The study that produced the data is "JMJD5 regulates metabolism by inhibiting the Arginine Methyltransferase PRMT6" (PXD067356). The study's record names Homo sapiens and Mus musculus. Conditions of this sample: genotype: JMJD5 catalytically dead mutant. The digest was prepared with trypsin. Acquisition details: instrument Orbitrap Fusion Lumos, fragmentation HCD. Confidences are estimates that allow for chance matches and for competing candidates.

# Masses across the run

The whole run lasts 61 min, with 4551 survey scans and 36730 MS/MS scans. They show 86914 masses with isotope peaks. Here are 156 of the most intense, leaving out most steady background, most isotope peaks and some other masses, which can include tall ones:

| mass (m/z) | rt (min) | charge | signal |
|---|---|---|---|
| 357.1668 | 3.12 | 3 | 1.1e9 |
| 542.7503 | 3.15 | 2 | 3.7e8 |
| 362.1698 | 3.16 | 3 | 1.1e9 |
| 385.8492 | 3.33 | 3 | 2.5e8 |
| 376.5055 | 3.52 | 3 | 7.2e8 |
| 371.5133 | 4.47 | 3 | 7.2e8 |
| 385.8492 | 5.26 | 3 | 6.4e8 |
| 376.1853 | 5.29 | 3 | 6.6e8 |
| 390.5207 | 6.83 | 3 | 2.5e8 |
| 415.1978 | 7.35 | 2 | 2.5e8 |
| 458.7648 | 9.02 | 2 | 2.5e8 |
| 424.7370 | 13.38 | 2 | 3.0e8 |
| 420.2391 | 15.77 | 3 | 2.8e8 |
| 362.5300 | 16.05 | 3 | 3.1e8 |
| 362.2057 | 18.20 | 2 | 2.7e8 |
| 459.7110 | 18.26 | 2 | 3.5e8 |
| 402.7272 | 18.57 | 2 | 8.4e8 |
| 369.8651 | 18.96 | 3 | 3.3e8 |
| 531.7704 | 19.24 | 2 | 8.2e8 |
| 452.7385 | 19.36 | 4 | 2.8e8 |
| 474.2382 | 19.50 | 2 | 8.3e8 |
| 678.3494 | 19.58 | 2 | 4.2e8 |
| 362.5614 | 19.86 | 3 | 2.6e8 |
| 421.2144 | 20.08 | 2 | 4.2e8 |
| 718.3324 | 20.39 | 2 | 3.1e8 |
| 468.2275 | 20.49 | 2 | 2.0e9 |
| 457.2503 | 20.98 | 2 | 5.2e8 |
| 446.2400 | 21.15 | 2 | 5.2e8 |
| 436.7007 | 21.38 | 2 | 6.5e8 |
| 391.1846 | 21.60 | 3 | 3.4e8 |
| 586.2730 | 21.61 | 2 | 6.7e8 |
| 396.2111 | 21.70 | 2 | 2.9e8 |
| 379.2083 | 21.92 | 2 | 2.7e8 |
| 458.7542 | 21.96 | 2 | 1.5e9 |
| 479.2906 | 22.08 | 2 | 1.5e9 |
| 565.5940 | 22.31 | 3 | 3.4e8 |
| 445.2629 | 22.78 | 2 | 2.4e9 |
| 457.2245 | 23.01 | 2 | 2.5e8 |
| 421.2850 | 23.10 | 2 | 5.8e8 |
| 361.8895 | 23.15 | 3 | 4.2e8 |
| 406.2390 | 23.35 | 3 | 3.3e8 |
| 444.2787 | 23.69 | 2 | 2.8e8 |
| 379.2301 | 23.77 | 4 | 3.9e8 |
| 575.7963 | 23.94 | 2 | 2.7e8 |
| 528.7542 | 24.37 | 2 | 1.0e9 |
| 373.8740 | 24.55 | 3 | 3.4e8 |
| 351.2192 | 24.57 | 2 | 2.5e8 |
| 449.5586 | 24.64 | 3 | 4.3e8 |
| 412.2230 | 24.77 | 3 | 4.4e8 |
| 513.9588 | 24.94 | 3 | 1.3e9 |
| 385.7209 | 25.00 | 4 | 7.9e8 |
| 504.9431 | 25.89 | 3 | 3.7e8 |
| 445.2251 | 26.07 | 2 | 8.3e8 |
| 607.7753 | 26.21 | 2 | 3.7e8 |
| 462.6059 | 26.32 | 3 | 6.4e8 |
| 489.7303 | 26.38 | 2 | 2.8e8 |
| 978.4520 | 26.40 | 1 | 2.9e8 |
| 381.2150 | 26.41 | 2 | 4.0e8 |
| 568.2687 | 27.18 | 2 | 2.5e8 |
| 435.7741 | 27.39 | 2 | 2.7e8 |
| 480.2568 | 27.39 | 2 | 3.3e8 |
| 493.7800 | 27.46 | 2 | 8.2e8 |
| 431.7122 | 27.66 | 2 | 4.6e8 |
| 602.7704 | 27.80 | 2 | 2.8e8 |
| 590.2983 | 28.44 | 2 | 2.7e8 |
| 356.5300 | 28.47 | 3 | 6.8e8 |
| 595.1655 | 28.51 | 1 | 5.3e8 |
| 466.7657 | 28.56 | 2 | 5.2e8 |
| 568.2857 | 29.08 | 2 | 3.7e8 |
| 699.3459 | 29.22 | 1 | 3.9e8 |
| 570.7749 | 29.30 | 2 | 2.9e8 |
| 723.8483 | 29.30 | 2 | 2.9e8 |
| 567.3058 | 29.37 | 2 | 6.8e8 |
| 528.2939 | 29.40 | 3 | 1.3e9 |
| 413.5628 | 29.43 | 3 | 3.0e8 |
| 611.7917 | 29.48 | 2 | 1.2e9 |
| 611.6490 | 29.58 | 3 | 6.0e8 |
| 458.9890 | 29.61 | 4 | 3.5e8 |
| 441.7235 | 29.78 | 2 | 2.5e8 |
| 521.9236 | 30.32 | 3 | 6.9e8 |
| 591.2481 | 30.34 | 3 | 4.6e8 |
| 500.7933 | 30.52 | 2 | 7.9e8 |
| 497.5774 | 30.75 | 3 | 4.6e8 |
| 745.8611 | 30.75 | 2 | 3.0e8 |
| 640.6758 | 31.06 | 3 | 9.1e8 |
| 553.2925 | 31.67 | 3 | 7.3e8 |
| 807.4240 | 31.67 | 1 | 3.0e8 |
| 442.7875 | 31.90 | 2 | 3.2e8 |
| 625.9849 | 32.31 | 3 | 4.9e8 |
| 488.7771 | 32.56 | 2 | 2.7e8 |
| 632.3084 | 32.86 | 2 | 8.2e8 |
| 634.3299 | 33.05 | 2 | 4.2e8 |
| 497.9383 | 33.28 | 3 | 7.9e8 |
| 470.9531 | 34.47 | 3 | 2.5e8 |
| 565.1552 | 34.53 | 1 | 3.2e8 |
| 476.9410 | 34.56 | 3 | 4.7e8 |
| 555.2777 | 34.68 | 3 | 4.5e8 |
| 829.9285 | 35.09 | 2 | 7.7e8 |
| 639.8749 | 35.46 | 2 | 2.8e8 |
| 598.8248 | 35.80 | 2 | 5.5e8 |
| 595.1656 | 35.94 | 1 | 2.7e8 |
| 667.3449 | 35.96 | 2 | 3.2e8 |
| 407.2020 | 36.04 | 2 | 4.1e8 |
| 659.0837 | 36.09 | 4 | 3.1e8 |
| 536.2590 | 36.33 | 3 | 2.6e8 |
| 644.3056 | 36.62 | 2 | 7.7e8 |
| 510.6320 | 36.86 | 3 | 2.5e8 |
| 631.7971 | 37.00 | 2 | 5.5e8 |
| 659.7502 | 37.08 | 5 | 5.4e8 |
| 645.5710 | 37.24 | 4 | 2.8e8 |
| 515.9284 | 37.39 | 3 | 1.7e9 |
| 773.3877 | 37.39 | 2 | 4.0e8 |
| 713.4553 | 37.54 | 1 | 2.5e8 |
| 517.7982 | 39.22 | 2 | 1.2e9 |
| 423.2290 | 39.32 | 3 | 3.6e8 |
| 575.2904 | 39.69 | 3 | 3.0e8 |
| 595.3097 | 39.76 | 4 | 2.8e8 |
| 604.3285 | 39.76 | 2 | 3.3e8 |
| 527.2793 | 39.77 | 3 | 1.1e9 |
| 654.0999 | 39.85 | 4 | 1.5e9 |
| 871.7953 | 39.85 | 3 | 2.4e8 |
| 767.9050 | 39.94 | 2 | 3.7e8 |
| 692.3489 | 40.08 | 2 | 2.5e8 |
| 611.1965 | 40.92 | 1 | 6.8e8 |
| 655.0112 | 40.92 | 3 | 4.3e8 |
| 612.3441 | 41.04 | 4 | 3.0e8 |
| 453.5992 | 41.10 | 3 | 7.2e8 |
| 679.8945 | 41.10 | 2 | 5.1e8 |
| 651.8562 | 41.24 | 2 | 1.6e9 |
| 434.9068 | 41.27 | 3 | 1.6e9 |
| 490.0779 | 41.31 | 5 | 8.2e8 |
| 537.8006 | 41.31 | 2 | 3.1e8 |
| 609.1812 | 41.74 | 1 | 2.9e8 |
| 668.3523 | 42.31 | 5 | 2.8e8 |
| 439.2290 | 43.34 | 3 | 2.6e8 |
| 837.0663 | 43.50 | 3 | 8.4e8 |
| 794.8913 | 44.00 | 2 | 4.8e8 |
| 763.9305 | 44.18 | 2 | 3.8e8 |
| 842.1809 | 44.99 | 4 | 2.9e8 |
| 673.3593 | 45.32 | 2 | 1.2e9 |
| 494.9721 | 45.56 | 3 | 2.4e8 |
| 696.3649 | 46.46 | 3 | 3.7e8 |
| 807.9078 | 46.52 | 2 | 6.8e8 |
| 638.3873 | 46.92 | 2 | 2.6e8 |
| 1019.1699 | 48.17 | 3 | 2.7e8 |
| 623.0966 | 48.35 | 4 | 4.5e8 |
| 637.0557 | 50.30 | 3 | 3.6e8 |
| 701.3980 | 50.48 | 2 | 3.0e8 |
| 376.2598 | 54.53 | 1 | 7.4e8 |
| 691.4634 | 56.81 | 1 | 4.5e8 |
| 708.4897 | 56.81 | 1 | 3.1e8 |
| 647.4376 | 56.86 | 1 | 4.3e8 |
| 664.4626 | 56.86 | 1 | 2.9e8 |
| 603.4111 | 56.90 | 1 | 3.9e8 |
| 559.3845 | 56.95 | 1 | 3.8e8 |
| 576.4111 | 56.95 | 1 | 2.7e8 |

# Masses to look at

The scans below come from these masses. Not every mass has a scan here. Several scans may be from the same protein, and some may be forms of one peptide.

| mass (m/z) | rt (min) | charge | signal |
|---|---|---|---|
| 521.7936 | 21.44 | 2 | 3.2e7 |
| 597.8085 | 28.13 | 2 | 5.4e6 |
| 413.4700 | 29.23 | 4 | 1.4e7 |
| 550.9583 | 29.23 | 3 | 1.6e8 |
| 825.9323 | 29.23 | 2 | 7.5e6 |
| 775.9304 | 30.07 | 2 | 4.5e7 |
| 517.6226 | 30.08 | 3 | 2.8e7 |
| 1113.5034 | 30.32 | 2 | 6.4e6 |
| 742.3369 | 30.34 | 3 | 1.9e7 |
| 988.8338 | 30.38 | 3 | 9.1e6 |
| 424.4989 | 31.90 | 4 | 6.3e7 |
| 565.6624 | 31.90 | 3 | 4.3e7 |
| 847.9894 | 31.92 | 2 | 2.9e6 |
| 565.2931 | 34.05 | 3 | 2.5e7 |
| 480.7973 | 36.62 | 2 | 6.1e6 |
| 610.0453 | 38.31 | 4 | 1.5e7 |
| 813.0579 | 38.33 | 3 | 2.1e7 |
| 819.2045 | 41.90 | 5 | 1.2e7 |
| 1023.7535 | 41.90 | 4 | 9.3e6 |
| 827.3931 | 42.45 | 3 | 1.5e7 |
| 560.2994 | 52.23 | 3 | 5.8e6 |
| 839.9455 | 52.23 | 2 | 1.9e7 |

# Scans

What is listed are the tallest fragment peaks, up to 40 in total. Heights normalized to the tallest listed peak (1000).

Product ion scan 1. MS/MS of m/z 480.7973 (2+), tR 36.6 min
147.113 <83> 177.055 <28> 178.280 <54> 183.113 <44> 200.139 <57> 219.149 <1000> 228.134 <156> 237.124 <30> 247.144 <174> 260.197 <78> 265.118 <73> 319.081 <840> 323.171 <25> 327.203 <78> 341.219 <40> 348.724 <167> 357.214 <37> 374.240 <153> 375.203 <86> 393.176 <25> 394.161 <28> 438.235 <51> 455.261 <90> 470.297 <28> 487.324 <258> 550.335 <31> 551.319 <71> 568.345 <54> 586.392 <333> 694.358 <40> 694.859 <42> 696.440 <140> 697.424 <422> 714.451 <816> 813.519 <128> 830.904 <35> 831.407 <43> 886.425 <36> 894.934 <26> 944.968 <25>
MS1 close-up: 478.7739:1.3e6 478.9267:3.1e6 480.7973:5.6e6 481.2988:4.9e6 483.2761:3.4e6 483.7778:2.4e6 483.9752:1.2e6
Peak assignments: 219.149 a2, 714.451 y6, 697.424 y6-NH3, 586.392 y5, 487.324 y4, 247.144 b2, 228.134 int(VQ), 374.240 y3, 813.519 y7, 455.261 int(QVLN), 375.203 b3, 147.113 y1, 327.203 int(VQV), 260.197 y2, 200.139 int(VQ-CO), 341.219 int(QVL), 357.214 y3-NH3, 470.297 y4-NH3
Sequence: FVQVLNIK
Match confidence: 99%
From: Cyclin-dependent kinase 13 (CDK13, Q14004)

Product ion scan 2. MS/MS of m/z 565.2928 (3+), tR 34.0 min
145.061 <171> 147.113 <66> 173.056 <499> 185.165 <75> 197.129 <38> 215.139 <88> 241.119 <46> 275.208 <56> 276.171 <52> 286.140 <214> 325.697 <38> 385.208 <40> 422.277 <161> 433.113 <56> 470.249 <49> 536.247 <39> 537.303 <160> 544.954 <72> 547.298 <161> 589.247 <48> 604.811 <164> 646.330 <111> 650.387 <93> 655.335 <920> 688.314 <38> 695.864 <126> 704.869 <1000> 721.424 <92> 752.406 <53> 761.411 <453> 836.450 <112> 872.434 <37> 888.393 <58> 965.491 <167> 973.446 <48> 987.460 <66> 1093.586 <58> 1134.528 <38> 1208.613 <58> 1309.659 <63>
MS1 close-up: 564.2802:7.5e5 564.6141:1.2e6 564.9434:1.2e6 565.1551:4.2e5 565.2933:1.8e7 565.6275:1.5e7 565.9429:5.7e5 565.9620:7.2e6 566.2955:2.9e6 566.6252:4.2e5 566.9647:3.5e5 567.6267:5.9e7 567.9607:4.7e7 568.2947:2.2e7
Peak assignments: 704.869 y12(2+), 655.335 y11(2+), 173.056 b1, 761.411 y13(2+), 286.140 b2, 145.061 a1, 965.491 y8, 604.811 y10(2+), 422.277 y3, 547.298 y9(2+), 537.303 y4, 695.864 y12-H2O(2+), 836.450 y7, 646.330 y11-H2O(2+), 650.387 y5, 721.424 y6, 147.113 y1, 1309.659 y11, 1093.586 y9, 1208.613 y10, 275.208 y2, 752.406 y13-H2O(2+), 276.171 int(FK), 470.249 y12(3+), 973.446 b8, 385.208 b3, 325.697 y5(2+)
Sequence: [+43.0058]-EIVTDKEDALDFKK
Match confidence: 90%
From: Cyclin-dependent kinase 13 (CDK13, Q14004)

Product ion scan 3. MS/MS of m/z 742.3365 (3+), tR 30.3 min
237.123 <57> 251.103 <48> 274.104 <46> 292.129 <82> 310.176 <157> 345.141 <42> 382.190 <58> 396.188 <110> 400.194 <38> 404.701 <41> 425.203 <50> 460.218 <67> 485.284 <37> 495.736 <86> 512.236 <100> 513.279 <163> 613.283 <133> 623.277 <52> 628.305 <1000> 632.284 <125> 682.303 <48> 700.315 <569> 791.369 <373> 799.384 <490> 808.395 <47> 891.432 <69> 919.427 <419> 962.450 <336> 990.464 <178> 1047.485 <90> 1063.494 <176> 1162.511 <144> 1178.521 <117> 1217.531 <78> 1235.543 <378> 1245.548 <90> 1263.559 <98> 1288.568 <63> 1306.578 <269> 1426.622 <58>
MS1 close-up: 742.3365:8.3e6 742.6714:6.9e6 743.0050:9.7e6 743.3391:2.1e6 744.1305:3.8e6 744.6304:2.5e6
Peak assignments: 628.305 b6, 700.315 y6, 799.384 y7, 919.427 b8, 1235.543 y11, 791.369 b7, 962.450 y8, 1306.578 y12, 990.464 b9, 1063.494 y9, 513.279 b5, 310.176 y2, 1162.511 b11, 613.283 y5, 632.284 b12(2+), 1178.521 y10, 396.188 b7(2+), 512.236 y4, 1263.559 b12, 1245.548 b12-H2O, 1047.485 b10, 495.736 b9(2+), 292.129 int(YQ), 1217.531 y11-H2O, 891.432 a8, 460.218 b8(2+), 1288.568 y12-H2O, 1426.622 b13, 623.277 b12-H2O(2+), 425.203 y3, 682.303 y6-H2O, 274.104 int(GDT), 345.141 int(AGDT), 400.194 b4, 485.284 a5
Sequence: REGGIDYQAGDTYVSTSDYK
Match confidence: 99%
From: Cyclin-dependent kinase 13 (CDK13, Q14004)

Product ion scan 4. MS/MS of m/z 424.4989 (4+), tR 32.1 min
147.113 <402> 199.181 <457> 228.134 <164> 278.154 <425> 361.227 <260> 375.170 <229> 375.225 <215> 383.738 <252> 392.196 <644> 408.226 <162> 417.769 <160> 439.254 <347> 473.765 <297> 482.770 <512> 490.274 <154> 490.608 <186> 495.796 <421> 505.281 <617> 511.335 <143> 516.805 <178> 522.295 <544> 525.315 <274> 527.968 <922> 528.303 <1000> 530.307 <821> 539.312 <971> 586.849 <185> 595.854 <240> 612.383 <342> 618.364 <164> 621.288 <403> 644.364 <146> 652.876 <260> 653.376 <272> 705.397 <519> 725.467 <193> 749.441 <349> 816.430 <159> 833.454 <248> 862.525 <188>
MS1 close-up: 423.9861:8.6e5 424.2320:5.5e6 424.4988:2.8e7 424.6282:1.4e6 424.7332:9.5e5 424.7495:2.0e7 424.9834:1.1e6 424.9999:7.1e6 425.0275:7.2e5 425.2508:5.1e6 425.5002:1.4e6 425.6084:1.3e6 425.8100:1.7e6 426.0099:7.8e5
Peak assignments: 528.303 y13(3+)+i, 539.312 b9(2+), 527.968 y13(3+), 530.307 b9-H2O(2+), 392.196 y3, 505.281 y4, 705.397 y6, 199.181 a2, 278.154 y2, 495.796 b8(2+), 147.113 y1, 833.454 y7, 595.854 b10(2+), 375.170 y3-NH3, 725.467 b6, 862.525 b7, 490.608 y12(3+)+i, 586.849 b10-H2O(2+), 618.364 y5, 228.134 int(IN), 408.226 y7-H2O(2+), 816.430 y7-NH3, 490.274 y12(3+), 511.335 b4
Sequence: ILRQLTHQSIINMK
Match confidence: 99%
From: Cyclin-dependent kinase 13 (CDK13, Q14004)

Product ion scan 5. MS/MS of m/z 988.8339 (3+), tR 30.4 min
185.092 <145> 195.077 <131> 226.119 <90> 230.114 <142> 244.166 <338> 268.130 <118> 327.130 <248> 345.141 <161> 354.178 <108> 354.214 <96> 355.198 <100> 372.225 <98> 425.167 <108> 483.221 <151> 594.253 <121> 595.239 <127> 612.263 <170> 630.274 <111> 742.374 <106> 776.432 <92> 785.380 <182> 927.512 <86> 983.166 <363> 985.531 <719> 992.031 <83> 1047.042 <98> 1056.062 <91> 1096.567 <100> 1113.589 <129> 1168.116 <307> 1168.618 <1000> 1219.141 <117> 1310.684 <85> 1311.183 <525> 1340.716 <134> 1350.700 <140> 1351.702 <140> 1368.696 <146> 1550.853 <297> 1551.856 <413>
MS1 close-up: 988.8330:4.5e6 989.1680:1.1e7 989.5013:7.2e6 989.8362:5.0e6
Peak assignments: 985.531 y9, 1551.856 y15+i, 983.166 precursor-NH3(3+), 244.166 y2, 1168.116 y22(2+), 1550.853 y15, 327.130 b3-H2O, 612.263 b6-H2O, 345.141 b3, 483.221 int(PQQE), 185.092 int(PS), 230.114 b2, 1340.716 y13, 1113.589 y10, 630.274 b6, 425.167 b4-NH3, 354.178 int(PQQ), 1096.567 y10-NH3, 355.198 y3-NH3, 372.225 y3, 1047.042 y20-NH3(2+), 354.214 y3-H2O, 226.119 int(PQ), 1310.684 y25(2+)
Sequence: QTDPSTPQQESSKPLGGIQPSSQTIQPK
Match confidence: 90%
From: Cyclin-dependent kinase 13 (CDK13, Q14004)

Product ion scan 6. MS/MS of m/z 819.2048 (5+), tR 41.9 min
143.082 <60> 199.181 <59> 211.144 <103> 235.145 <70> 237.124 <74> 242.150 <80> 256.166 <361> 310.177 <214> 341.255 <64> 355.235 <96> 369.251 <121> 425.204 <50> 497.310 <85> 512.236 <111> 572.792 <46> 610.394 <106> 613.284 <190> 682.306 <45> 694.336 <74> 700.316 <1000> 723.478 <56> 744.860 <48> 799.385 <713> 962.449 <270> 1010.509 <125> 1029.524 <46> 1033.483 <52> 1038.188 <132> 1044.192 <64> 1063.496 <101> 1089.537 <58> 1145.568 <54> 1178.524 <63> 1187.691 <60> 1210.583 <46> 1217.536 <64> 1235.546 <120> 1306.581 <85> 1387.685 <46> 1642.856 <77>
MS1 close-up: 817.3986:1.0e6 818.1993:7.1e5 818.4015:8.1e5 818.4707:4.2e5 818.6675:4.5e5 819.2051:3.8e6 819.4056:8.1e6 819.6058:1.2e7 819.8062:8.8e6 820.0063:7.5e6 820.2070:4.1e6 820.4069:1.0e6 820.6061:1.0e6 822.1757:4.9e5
Against scan 3, this peptide measures about 1867.00 Da heavier. Recurring here: that scan's y5, y6, y7, y8, y9, y10, y11 and y12.
Peak assignments: 700.316 y6, 799.385 y7, 256.166 b3, 962.449 y8, 310.177 y2, 613.284 y5, 1010.509 b28(3+), 369.251 b4, 1235.546 y11, 512.236 y4, 610.394 b6, 1063.496 y9, 355.235 int(LLQ), 497.310 b5, 1306.581 y12, 242.150 int(LQ), 1642.856 b15, 341.255 a4, 1044.192 b29(3+), 1217.536 y11-H2O, 1178.524 y10, 143.082 b2, 1187.691 b11, 723.478 b7, 425.204 y3, 682.306 y6-H2O
Sequence: AALLQLLAQHQPQDDPKREGGIDYQAGDTYVSTSDYK
Match confidence: 99%
From: Cyclin-dependent kinase 13 (CDK13, Q14004)

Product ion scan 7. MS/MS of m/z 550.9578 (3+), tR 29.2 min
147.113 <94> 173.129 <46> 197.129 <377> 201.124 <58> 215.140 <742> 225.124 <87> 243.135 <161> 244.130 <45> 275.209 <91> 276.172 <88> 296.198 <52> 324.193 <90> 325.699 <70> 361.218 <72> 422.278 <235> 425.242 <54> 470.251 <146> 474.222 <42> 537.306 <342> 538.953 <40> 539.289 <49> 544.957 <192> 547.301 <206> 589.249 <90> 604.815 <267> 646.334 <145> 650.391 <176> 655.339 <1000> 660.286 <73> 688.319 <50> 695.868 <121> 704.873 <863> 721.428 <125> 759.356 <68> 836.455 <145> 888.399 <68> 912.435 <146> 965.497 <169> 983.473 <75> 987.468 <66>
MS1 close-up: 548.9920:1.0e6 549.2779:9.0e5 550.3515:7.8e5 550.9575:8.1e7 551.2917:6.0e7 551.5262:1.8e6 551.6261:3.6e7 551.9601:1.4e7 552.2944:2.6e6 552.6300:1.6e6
Relative to scan 2, the neutral mass is about 43.01 Da lighter. Recurring here: that scan's y6, y7, y8, y9(2+), y10(2+), y11(2+), y12(2+) and y12(3+). Shifted by that mass: scan 2's b2 to 243.135.
Peak assignments: 655.339 y11(2+), 704.873 y12(2+), 215.140 a2, 537.306 y4, 604.815 y10(2+), 422.278 y3, 547.301 y9(2+), 544.957 precursor-H2O(3+), 650.391 y5, 965.497 y8, 243.135 b2, 470.251 y12(3+), 912.435 b8-H2O, 646.334 y11-H2O(2+), 836.455 y7, 721.428 y6, 695.868 y12-H2O(2+), 147.113 y1, 275.209 y2, 324.193 b3-H2O, 276.172 int(FK), 225.124 b2-H2O, 983.473 b9-H2O, 361.218 y6(2+), 325.699 y5(2+), 201.124 int(VT), 425.242 b4-H2O, 173.129 int(VT-CO), 244.130 int(DK), 474.222 int(TDKE)
Sequence: EIVTDKEDALDFKK
Match confidence: 99%
From: Cyclin-dependent kinase 13 (CDK13, Q14004)

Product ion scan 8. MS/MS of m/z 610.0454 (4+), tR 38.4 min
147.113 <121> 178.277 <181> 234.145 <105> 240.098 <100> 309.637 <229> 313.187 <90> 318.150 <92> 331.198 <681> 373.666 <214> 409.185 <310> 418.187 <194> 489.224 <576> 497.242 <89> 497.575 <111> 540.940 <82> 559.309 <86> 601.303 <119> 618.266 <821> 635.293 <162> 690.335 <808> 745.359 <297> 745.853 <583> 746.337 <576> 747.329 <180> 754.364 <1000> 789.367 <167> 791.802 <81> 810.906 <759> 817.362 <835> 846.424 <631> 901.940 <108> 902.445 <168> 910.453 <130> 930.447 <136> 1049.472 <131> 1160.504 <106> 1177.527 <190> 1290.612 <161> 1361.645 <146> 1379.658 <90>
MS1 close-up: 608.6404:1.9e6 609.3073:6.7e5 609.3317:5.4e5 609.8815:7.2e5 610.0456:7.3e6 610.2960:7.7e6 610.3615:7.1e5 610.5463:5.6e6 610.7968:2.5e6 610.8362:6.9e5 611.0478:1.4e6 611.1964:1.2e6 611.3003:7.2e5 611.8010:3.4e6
Peak assignments: 754.364 y12(2+), 817.362 b7, 618.266 b5, 690.335 y11(2+), 810.906 y13(2+), 331.198 y3, 846.424 y14(2+), 745.853 y12-NH3(2+), 489.224 b4, 409.185 b7(2+), 745.359 y12-H2O(2+), 309.637 b5(2+), 373.666 b6(2+), 418.187 b3, 902.445 y15-NH3(2+)+i, 789.367 a7, 1361.645 y11-H2O, 930.447 b8, 910.453 y15(2+), 147.113 y1, 901.940 y15-NH3(2+), 234.145 y2, 313.187 y3-H2O, 1379.658 y11, 559.309 y5, 540.940 y13(3+)
Sequence: RC[+57.0215]TAEQALQC[+57.0215]EFLRDVEPSK
Match confidence: 99%
From: Cyclin-dependent kinase 13 (CDK13, Q14004)

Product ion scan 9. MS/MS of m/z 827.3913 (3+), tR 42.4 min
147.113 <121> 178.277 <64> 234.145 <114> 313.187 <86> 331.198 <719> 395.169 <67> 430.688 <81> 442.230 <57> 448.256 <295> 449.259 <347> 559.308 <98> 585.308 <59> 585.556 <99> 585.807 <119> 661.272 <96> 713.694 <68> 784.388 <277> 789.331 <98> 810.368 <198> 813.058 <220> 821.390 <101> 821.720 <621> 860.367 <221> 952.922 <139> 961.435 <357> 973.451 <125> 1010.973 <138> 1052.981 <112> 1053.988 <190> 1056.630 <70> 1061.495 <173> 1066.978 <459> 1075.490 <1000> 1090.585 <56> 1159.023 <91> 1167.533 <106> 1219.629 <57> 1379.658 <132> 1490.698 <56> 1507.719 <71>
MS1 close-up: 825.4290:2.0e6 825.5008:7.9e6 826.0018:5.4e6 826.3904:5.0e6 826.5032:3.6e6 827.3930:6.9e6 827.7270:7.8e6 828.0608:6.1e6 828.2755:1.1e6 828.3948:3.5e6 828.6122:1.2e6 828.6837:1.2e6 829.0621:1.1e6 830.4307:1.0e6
Relative to scan 8, this peptide measures about 43.00 Da heavier. Shared peaks include scan 8's y1, y2, y3, y5 and y11. Moved by the same mass, divided by the ion's charge: scan 8's b5 to 661.272, b6(2+) to 395.169, b7 to 860.367, b7(2+) to 430.688, b8 to 973.451.
Peak assignments: 1075.490 b17(2+), 331.198 y3, 821.720 precursor-NH3(3+), 1066.978 b17-NH3(2+), 961.435 b15(2+), 860.367 b7, 952.922 b15-NH3(2+), 1010.973 b16(2+), 1379.658 y11, 973.451 b8, 147.113 y1, 234.145 y2, 1167.533 b19(2+), 821.390 precursor-H2O(3+), 559.308 y5, 789.331 b6, 661.272 b5, 1159.023 b19-NH3(2+), 313.187 y3-H2O, 430.688 b7(2+), 1507.719 y12, 395.169 b6(2+), 1219.629 y10, 442.230 y4-H2O, 1090.585 y9, 1490.698 y12-NH3
Sequence: [+43.0058]-RC[+57.0215]TAEQALQC[+57.0215]EFLRDVEPSK
Match confidence: 75%
From: Cyclin-dependent kinase 13 (CDK13, Q14004), if the peptide is right

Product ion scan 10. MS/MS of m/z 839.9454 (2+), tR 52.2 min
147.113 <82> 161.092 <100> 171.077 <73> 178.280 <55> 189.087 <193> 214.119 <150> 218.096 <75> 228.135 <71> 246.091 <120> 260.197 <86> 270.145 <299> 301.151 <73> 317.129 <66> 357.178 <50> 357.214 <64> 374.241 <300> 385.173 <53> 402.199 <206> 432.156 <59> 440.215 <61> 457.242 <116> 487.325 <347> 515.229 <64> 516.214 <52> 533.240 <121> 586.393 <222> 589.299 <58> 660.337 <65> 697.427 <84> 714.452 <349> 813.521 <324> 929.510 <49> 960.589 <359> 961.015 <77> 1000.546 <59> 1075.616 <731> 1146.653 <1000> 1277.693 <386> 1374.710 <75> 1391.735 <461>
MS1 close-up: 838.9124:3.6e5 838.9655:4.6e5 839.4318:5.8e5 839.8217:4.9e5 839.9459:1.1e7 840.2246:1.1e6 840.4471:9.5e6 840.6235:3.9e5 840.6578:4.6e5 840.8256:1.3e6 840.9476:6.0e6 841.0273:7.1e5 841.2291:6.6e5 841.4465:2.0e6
Compared with scan 1, this peptide measures about 718.30 Da heavier. Shared peaks include scan 1's y1, y2, y3, y4, y5, y6 and y7.
Peak assignments: 1146.653 y10, 1075.616 y9, 1391.735 y12, 1277.693 y11, 960.589 y8, 714.452 y6, 487.325 y4, 813.521 y7, 374.241 y3, 270.145 b3-H2O, 586.393 y5, 402.199 b4, 189.087 b2, 214.119 int(VN), 533.240 b5, 246.091 int(NM), 161.092 a2, 260.197 y2, 697.427 y6-NH3, 147.113 y1, 1374.710 y12-NH3, 218.096 int(NM-CO), 171.077 b2-H2O, 301.151 int(SVN), 228.135 int(VQ), 317.129 int(NMA), 515.229 b5-H2O, 357.214 y3-NH3, 432.156 int(NMAD), 385.173 b4-NH3, 516.214 b5-NH3
Sequence: TSVNMADFVQVLNIK
Match confidence: 99%
From: Cyclin-dependent kinase 13 (CDK13, Q14004)

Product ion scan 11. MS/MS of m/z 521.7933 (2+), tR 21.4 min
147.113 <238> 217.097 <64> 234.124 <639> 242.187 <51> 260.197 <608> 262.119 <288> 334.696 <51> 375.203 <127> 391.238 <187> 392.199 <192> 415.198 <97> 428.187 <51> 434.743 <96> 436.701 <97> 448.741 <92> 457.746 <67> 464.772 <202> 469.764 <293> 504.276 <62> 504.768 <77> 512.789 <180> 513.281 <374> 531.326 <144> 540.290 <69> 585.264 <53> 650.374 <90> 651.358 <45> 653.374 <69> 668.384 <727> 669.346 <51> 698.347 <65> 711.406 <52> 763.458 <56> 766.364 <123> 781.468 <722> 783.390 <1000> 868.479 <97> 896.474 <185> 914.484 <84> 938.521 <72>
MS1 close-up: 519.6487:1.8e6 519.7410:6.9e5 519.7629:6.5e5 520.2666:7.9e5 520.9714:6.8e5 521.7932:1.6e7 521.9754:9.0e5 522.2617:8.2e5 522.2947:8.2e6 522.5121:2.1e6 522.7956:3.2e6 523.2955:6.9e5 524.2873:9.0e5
Peak assignments: 783.390 b6, 668.384 y5, 781.468 y6, 234.124 a2, 260.197 y2, 513.281 precursor-NH3(2+), 262.119 b2, 147.113 y1, 464.772 y7(2+), 392.199 b6(2+), 391.238 y6(2+), 896.474 b7, 512.789 precursor-H2O(2+), 531.326 y4, 375.203 b3, 766.364 b6-NH3, 868.479 a7, 448.741 b7(2+), 650.374 y5-H2O, 763.458 y6-H2O, 242.187 y2-H2O, 334.696 y5(2+), 651.358 y5-NH3
Sequence: NFLHRDIK
Match confidence: 75%
Runners-up: NFIHRDIK [25%]
From: Cyclin-dependent kinase 13 (CDK13, Q14004) (or a close relative)

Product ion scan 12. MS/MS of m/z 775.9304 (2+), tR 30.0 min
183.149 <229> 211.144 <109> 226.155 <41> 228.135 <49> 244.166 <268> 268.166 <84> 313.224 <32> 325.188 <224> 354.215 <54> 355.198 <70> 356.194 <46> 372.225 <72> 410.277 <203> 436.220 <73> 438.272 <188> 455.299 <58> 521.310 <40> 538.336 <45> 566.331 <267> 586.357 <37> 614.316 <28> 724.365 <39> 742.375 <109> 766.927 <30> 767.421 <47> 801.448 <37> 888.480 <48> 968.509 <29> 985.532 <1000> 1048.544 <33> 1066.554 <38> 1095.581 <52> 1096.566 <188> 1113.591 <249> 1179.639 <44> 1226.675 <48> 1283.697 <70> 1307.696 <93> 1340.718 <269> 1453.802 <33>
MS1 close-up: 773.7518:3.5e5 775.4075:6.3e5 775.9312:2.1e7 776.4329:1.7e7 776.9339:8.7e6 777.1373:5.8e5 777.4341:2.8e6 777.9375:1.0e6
Relative to scan 5, this peptide measures about 1413.63 Da lighter. Shared peaks include that scan's y2, y3, y9, y10 and y13.
Peak assignments: 985.532 y9, 1340.718 y13, 244.166 y2, 566.331 b6, 1113.591 y10, 183.149 a2, 325.188 b4, 410.277 a5, 438.272 b5, 1096.566 y10-NH3, 211.144 b2, 1307.696 b13, 268.166 b3, 372.225 y3, 1283.697 y12, 355.198 y3-NH3, 354.215 y3-H2O, 1095.581 y10-H2O, 228.135 int(LGG), 888.480 y8, 1226.675 y11, 767.421 precursor-NH3(2+), 356.194 int(GGIQ), 538.336 a6, 1179.639 b12, 226.155 y2-H2O, 1066.554 b11, 586.357 y5, 801.448 y7, 1048.544 b11-H2O, 1453.802 y14, 766.927 precursor-H2O(2+), 968.509 y9-NH3, 614.316 int(PSSQTI)
Sequence: PLGGIQPSSQTIQPK
Match confidence: 99%
From: Cyclin-dependent kinase 13 (CDK13, Q14004)

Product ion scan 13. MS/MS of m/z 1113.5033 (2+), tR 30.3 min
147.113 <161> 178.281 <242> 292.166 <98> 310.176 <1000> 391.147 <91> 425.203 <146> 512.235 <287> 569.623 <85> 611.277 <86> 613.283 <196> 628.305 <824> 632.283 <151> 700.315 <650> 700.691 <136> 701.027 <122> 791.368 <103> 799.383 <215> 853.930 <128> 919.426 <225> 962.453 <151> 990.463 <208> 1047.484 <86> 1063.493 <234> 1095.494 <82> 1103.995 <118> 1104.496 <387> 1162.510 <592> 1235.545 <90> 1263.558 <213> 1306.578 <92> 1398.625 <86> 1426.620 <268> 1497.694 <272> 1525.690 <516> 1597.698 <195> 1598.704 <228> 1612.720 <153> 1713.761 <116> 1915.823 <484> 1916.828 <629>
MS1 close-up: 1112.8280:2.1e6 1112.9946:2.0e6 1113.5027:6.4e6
Peak assignments: 310.176 y2, 628.305 b6, 700.315 y6, 1916.828 b18+i, 1162.510 b11, 1525.690 b14, 1915.823 b18, 1104.496 precursor-NH3(2+), 512.235 y4, 1497.694 a14, 1426.620 b13, 1063.493 y9, 1598.704 y14+i, 919.426 b8, 799.383 y7, 1263.558 b12, 990.463 b9, 613.283 y5, 1597.698 y14, 147.113 y1, 1612.720 b15, 632.283 b12(2+), 962.453 y8, 425.203 y3, 1103.995 precursor-H2O(2+), 1713.761 b16, 791.368 b7, 292.166 y2-H2O, 1306.578 y12, 391.147 int(STSD), 1235.545 y11, 611.277 b6-NH3, 1398.625 a13, 1047.484 b10
Sequence: REGGIDYQAGDTYVSTSDYK selected as M+1
Match confidence: 99%
From: Cyclin-dependent kinase 13 (CDK13, Q14004)

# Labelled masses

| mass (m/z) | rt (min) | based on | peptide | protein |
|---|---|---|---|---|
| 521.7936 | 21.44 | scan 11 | NFLHRDIK (I or L uncertain) | CDK13 (or a close relative) |
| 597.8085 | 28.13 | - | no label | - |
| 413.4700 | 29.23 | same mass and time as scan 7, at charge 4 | EIVTDKEDALDFKK | CDK13 |
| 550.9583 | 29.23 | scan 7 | EIVTDKEDALDFKK | CDK13 |
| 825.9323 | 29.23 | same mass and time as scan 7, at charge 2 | EIVTDKEDALDFKK | CDK13 |
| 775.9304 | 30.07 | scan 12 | PLGGIQPSSQTIQPK | CDK13 |
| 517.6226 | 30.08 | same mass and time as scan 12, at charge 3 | PLGGIQPSSQTIQPK | CDK13 |
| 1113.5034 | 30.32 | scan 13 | REGGIDYQAGDTYVSTSDYK selected as M+1 | CDK13 |
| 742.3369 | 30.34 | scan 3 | REGGIDYQAGDTYVSTSDYK | CDK13 |
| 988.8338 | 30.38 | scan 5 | QTDPSTPQQESSKPLGGIQPSSQTIQPK | CDK13 |
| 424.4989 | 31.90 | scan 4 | ILRQLTHQSIINMK | CDK13 |
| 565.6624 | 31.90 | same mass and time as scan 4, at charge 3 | ILRQLTHQSIINMK | CDK13 |
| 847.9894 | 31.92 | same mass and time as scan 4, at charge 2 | ILRQLTHQSIINMK | CDK13 |
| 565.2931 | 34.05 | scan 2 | [+43.0058]-EIVTDKEDALDFKK | CDK13 |
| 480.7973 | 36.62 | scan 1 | FVQVLNIK | CDK13 |
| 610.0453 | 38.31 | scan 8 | RC[+57.0215]TAEQALQC[+57.0215]EFLRDVEPSK | CDK13 |
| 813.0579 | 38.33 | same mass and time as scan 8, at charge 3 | RC[+57.0215]TAEQALQC[+57.0215]EFLRDVEPSK | CDK13 |
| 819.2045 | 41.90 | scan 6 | AALLQLLAQHQPQDDPKREGGIDYQAGDTYVSTSDYK | CDK13 |
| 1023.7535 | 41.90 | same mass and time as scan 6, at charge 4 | AALLQLLAQHQPQDDPKREGGIDYQAGDTYVSTSDYK | CDK13 |
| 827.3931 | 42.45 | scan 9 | [+43.0058]-RC[+57.0215]TAEQALQC[+57.0215]EFLRDVEPSK (uncertain) | CDK13, if the peptide is right |
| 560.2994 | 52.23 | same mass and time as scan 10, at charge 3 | TSVNMADFVQVLNIK | CDK13 |
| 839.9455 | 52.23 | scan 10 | TSVNMADFVQVLNIK | CDK13 |

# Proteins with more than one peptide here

- Scans 1, 2, 3, 4, 5, 6, 7, 8, 10, 11, 12 and 13: 10 peptides of Cyclin-dependent kinase 13 (CDK13, Q14004). These scans cover residues 755-782, 832-839, 986-1005, 1103-1117, 1142-1169 and 1300-1336 of its 1512 residues. 1 of the peptides could also come from a close relative. Scan 9 may belong here too.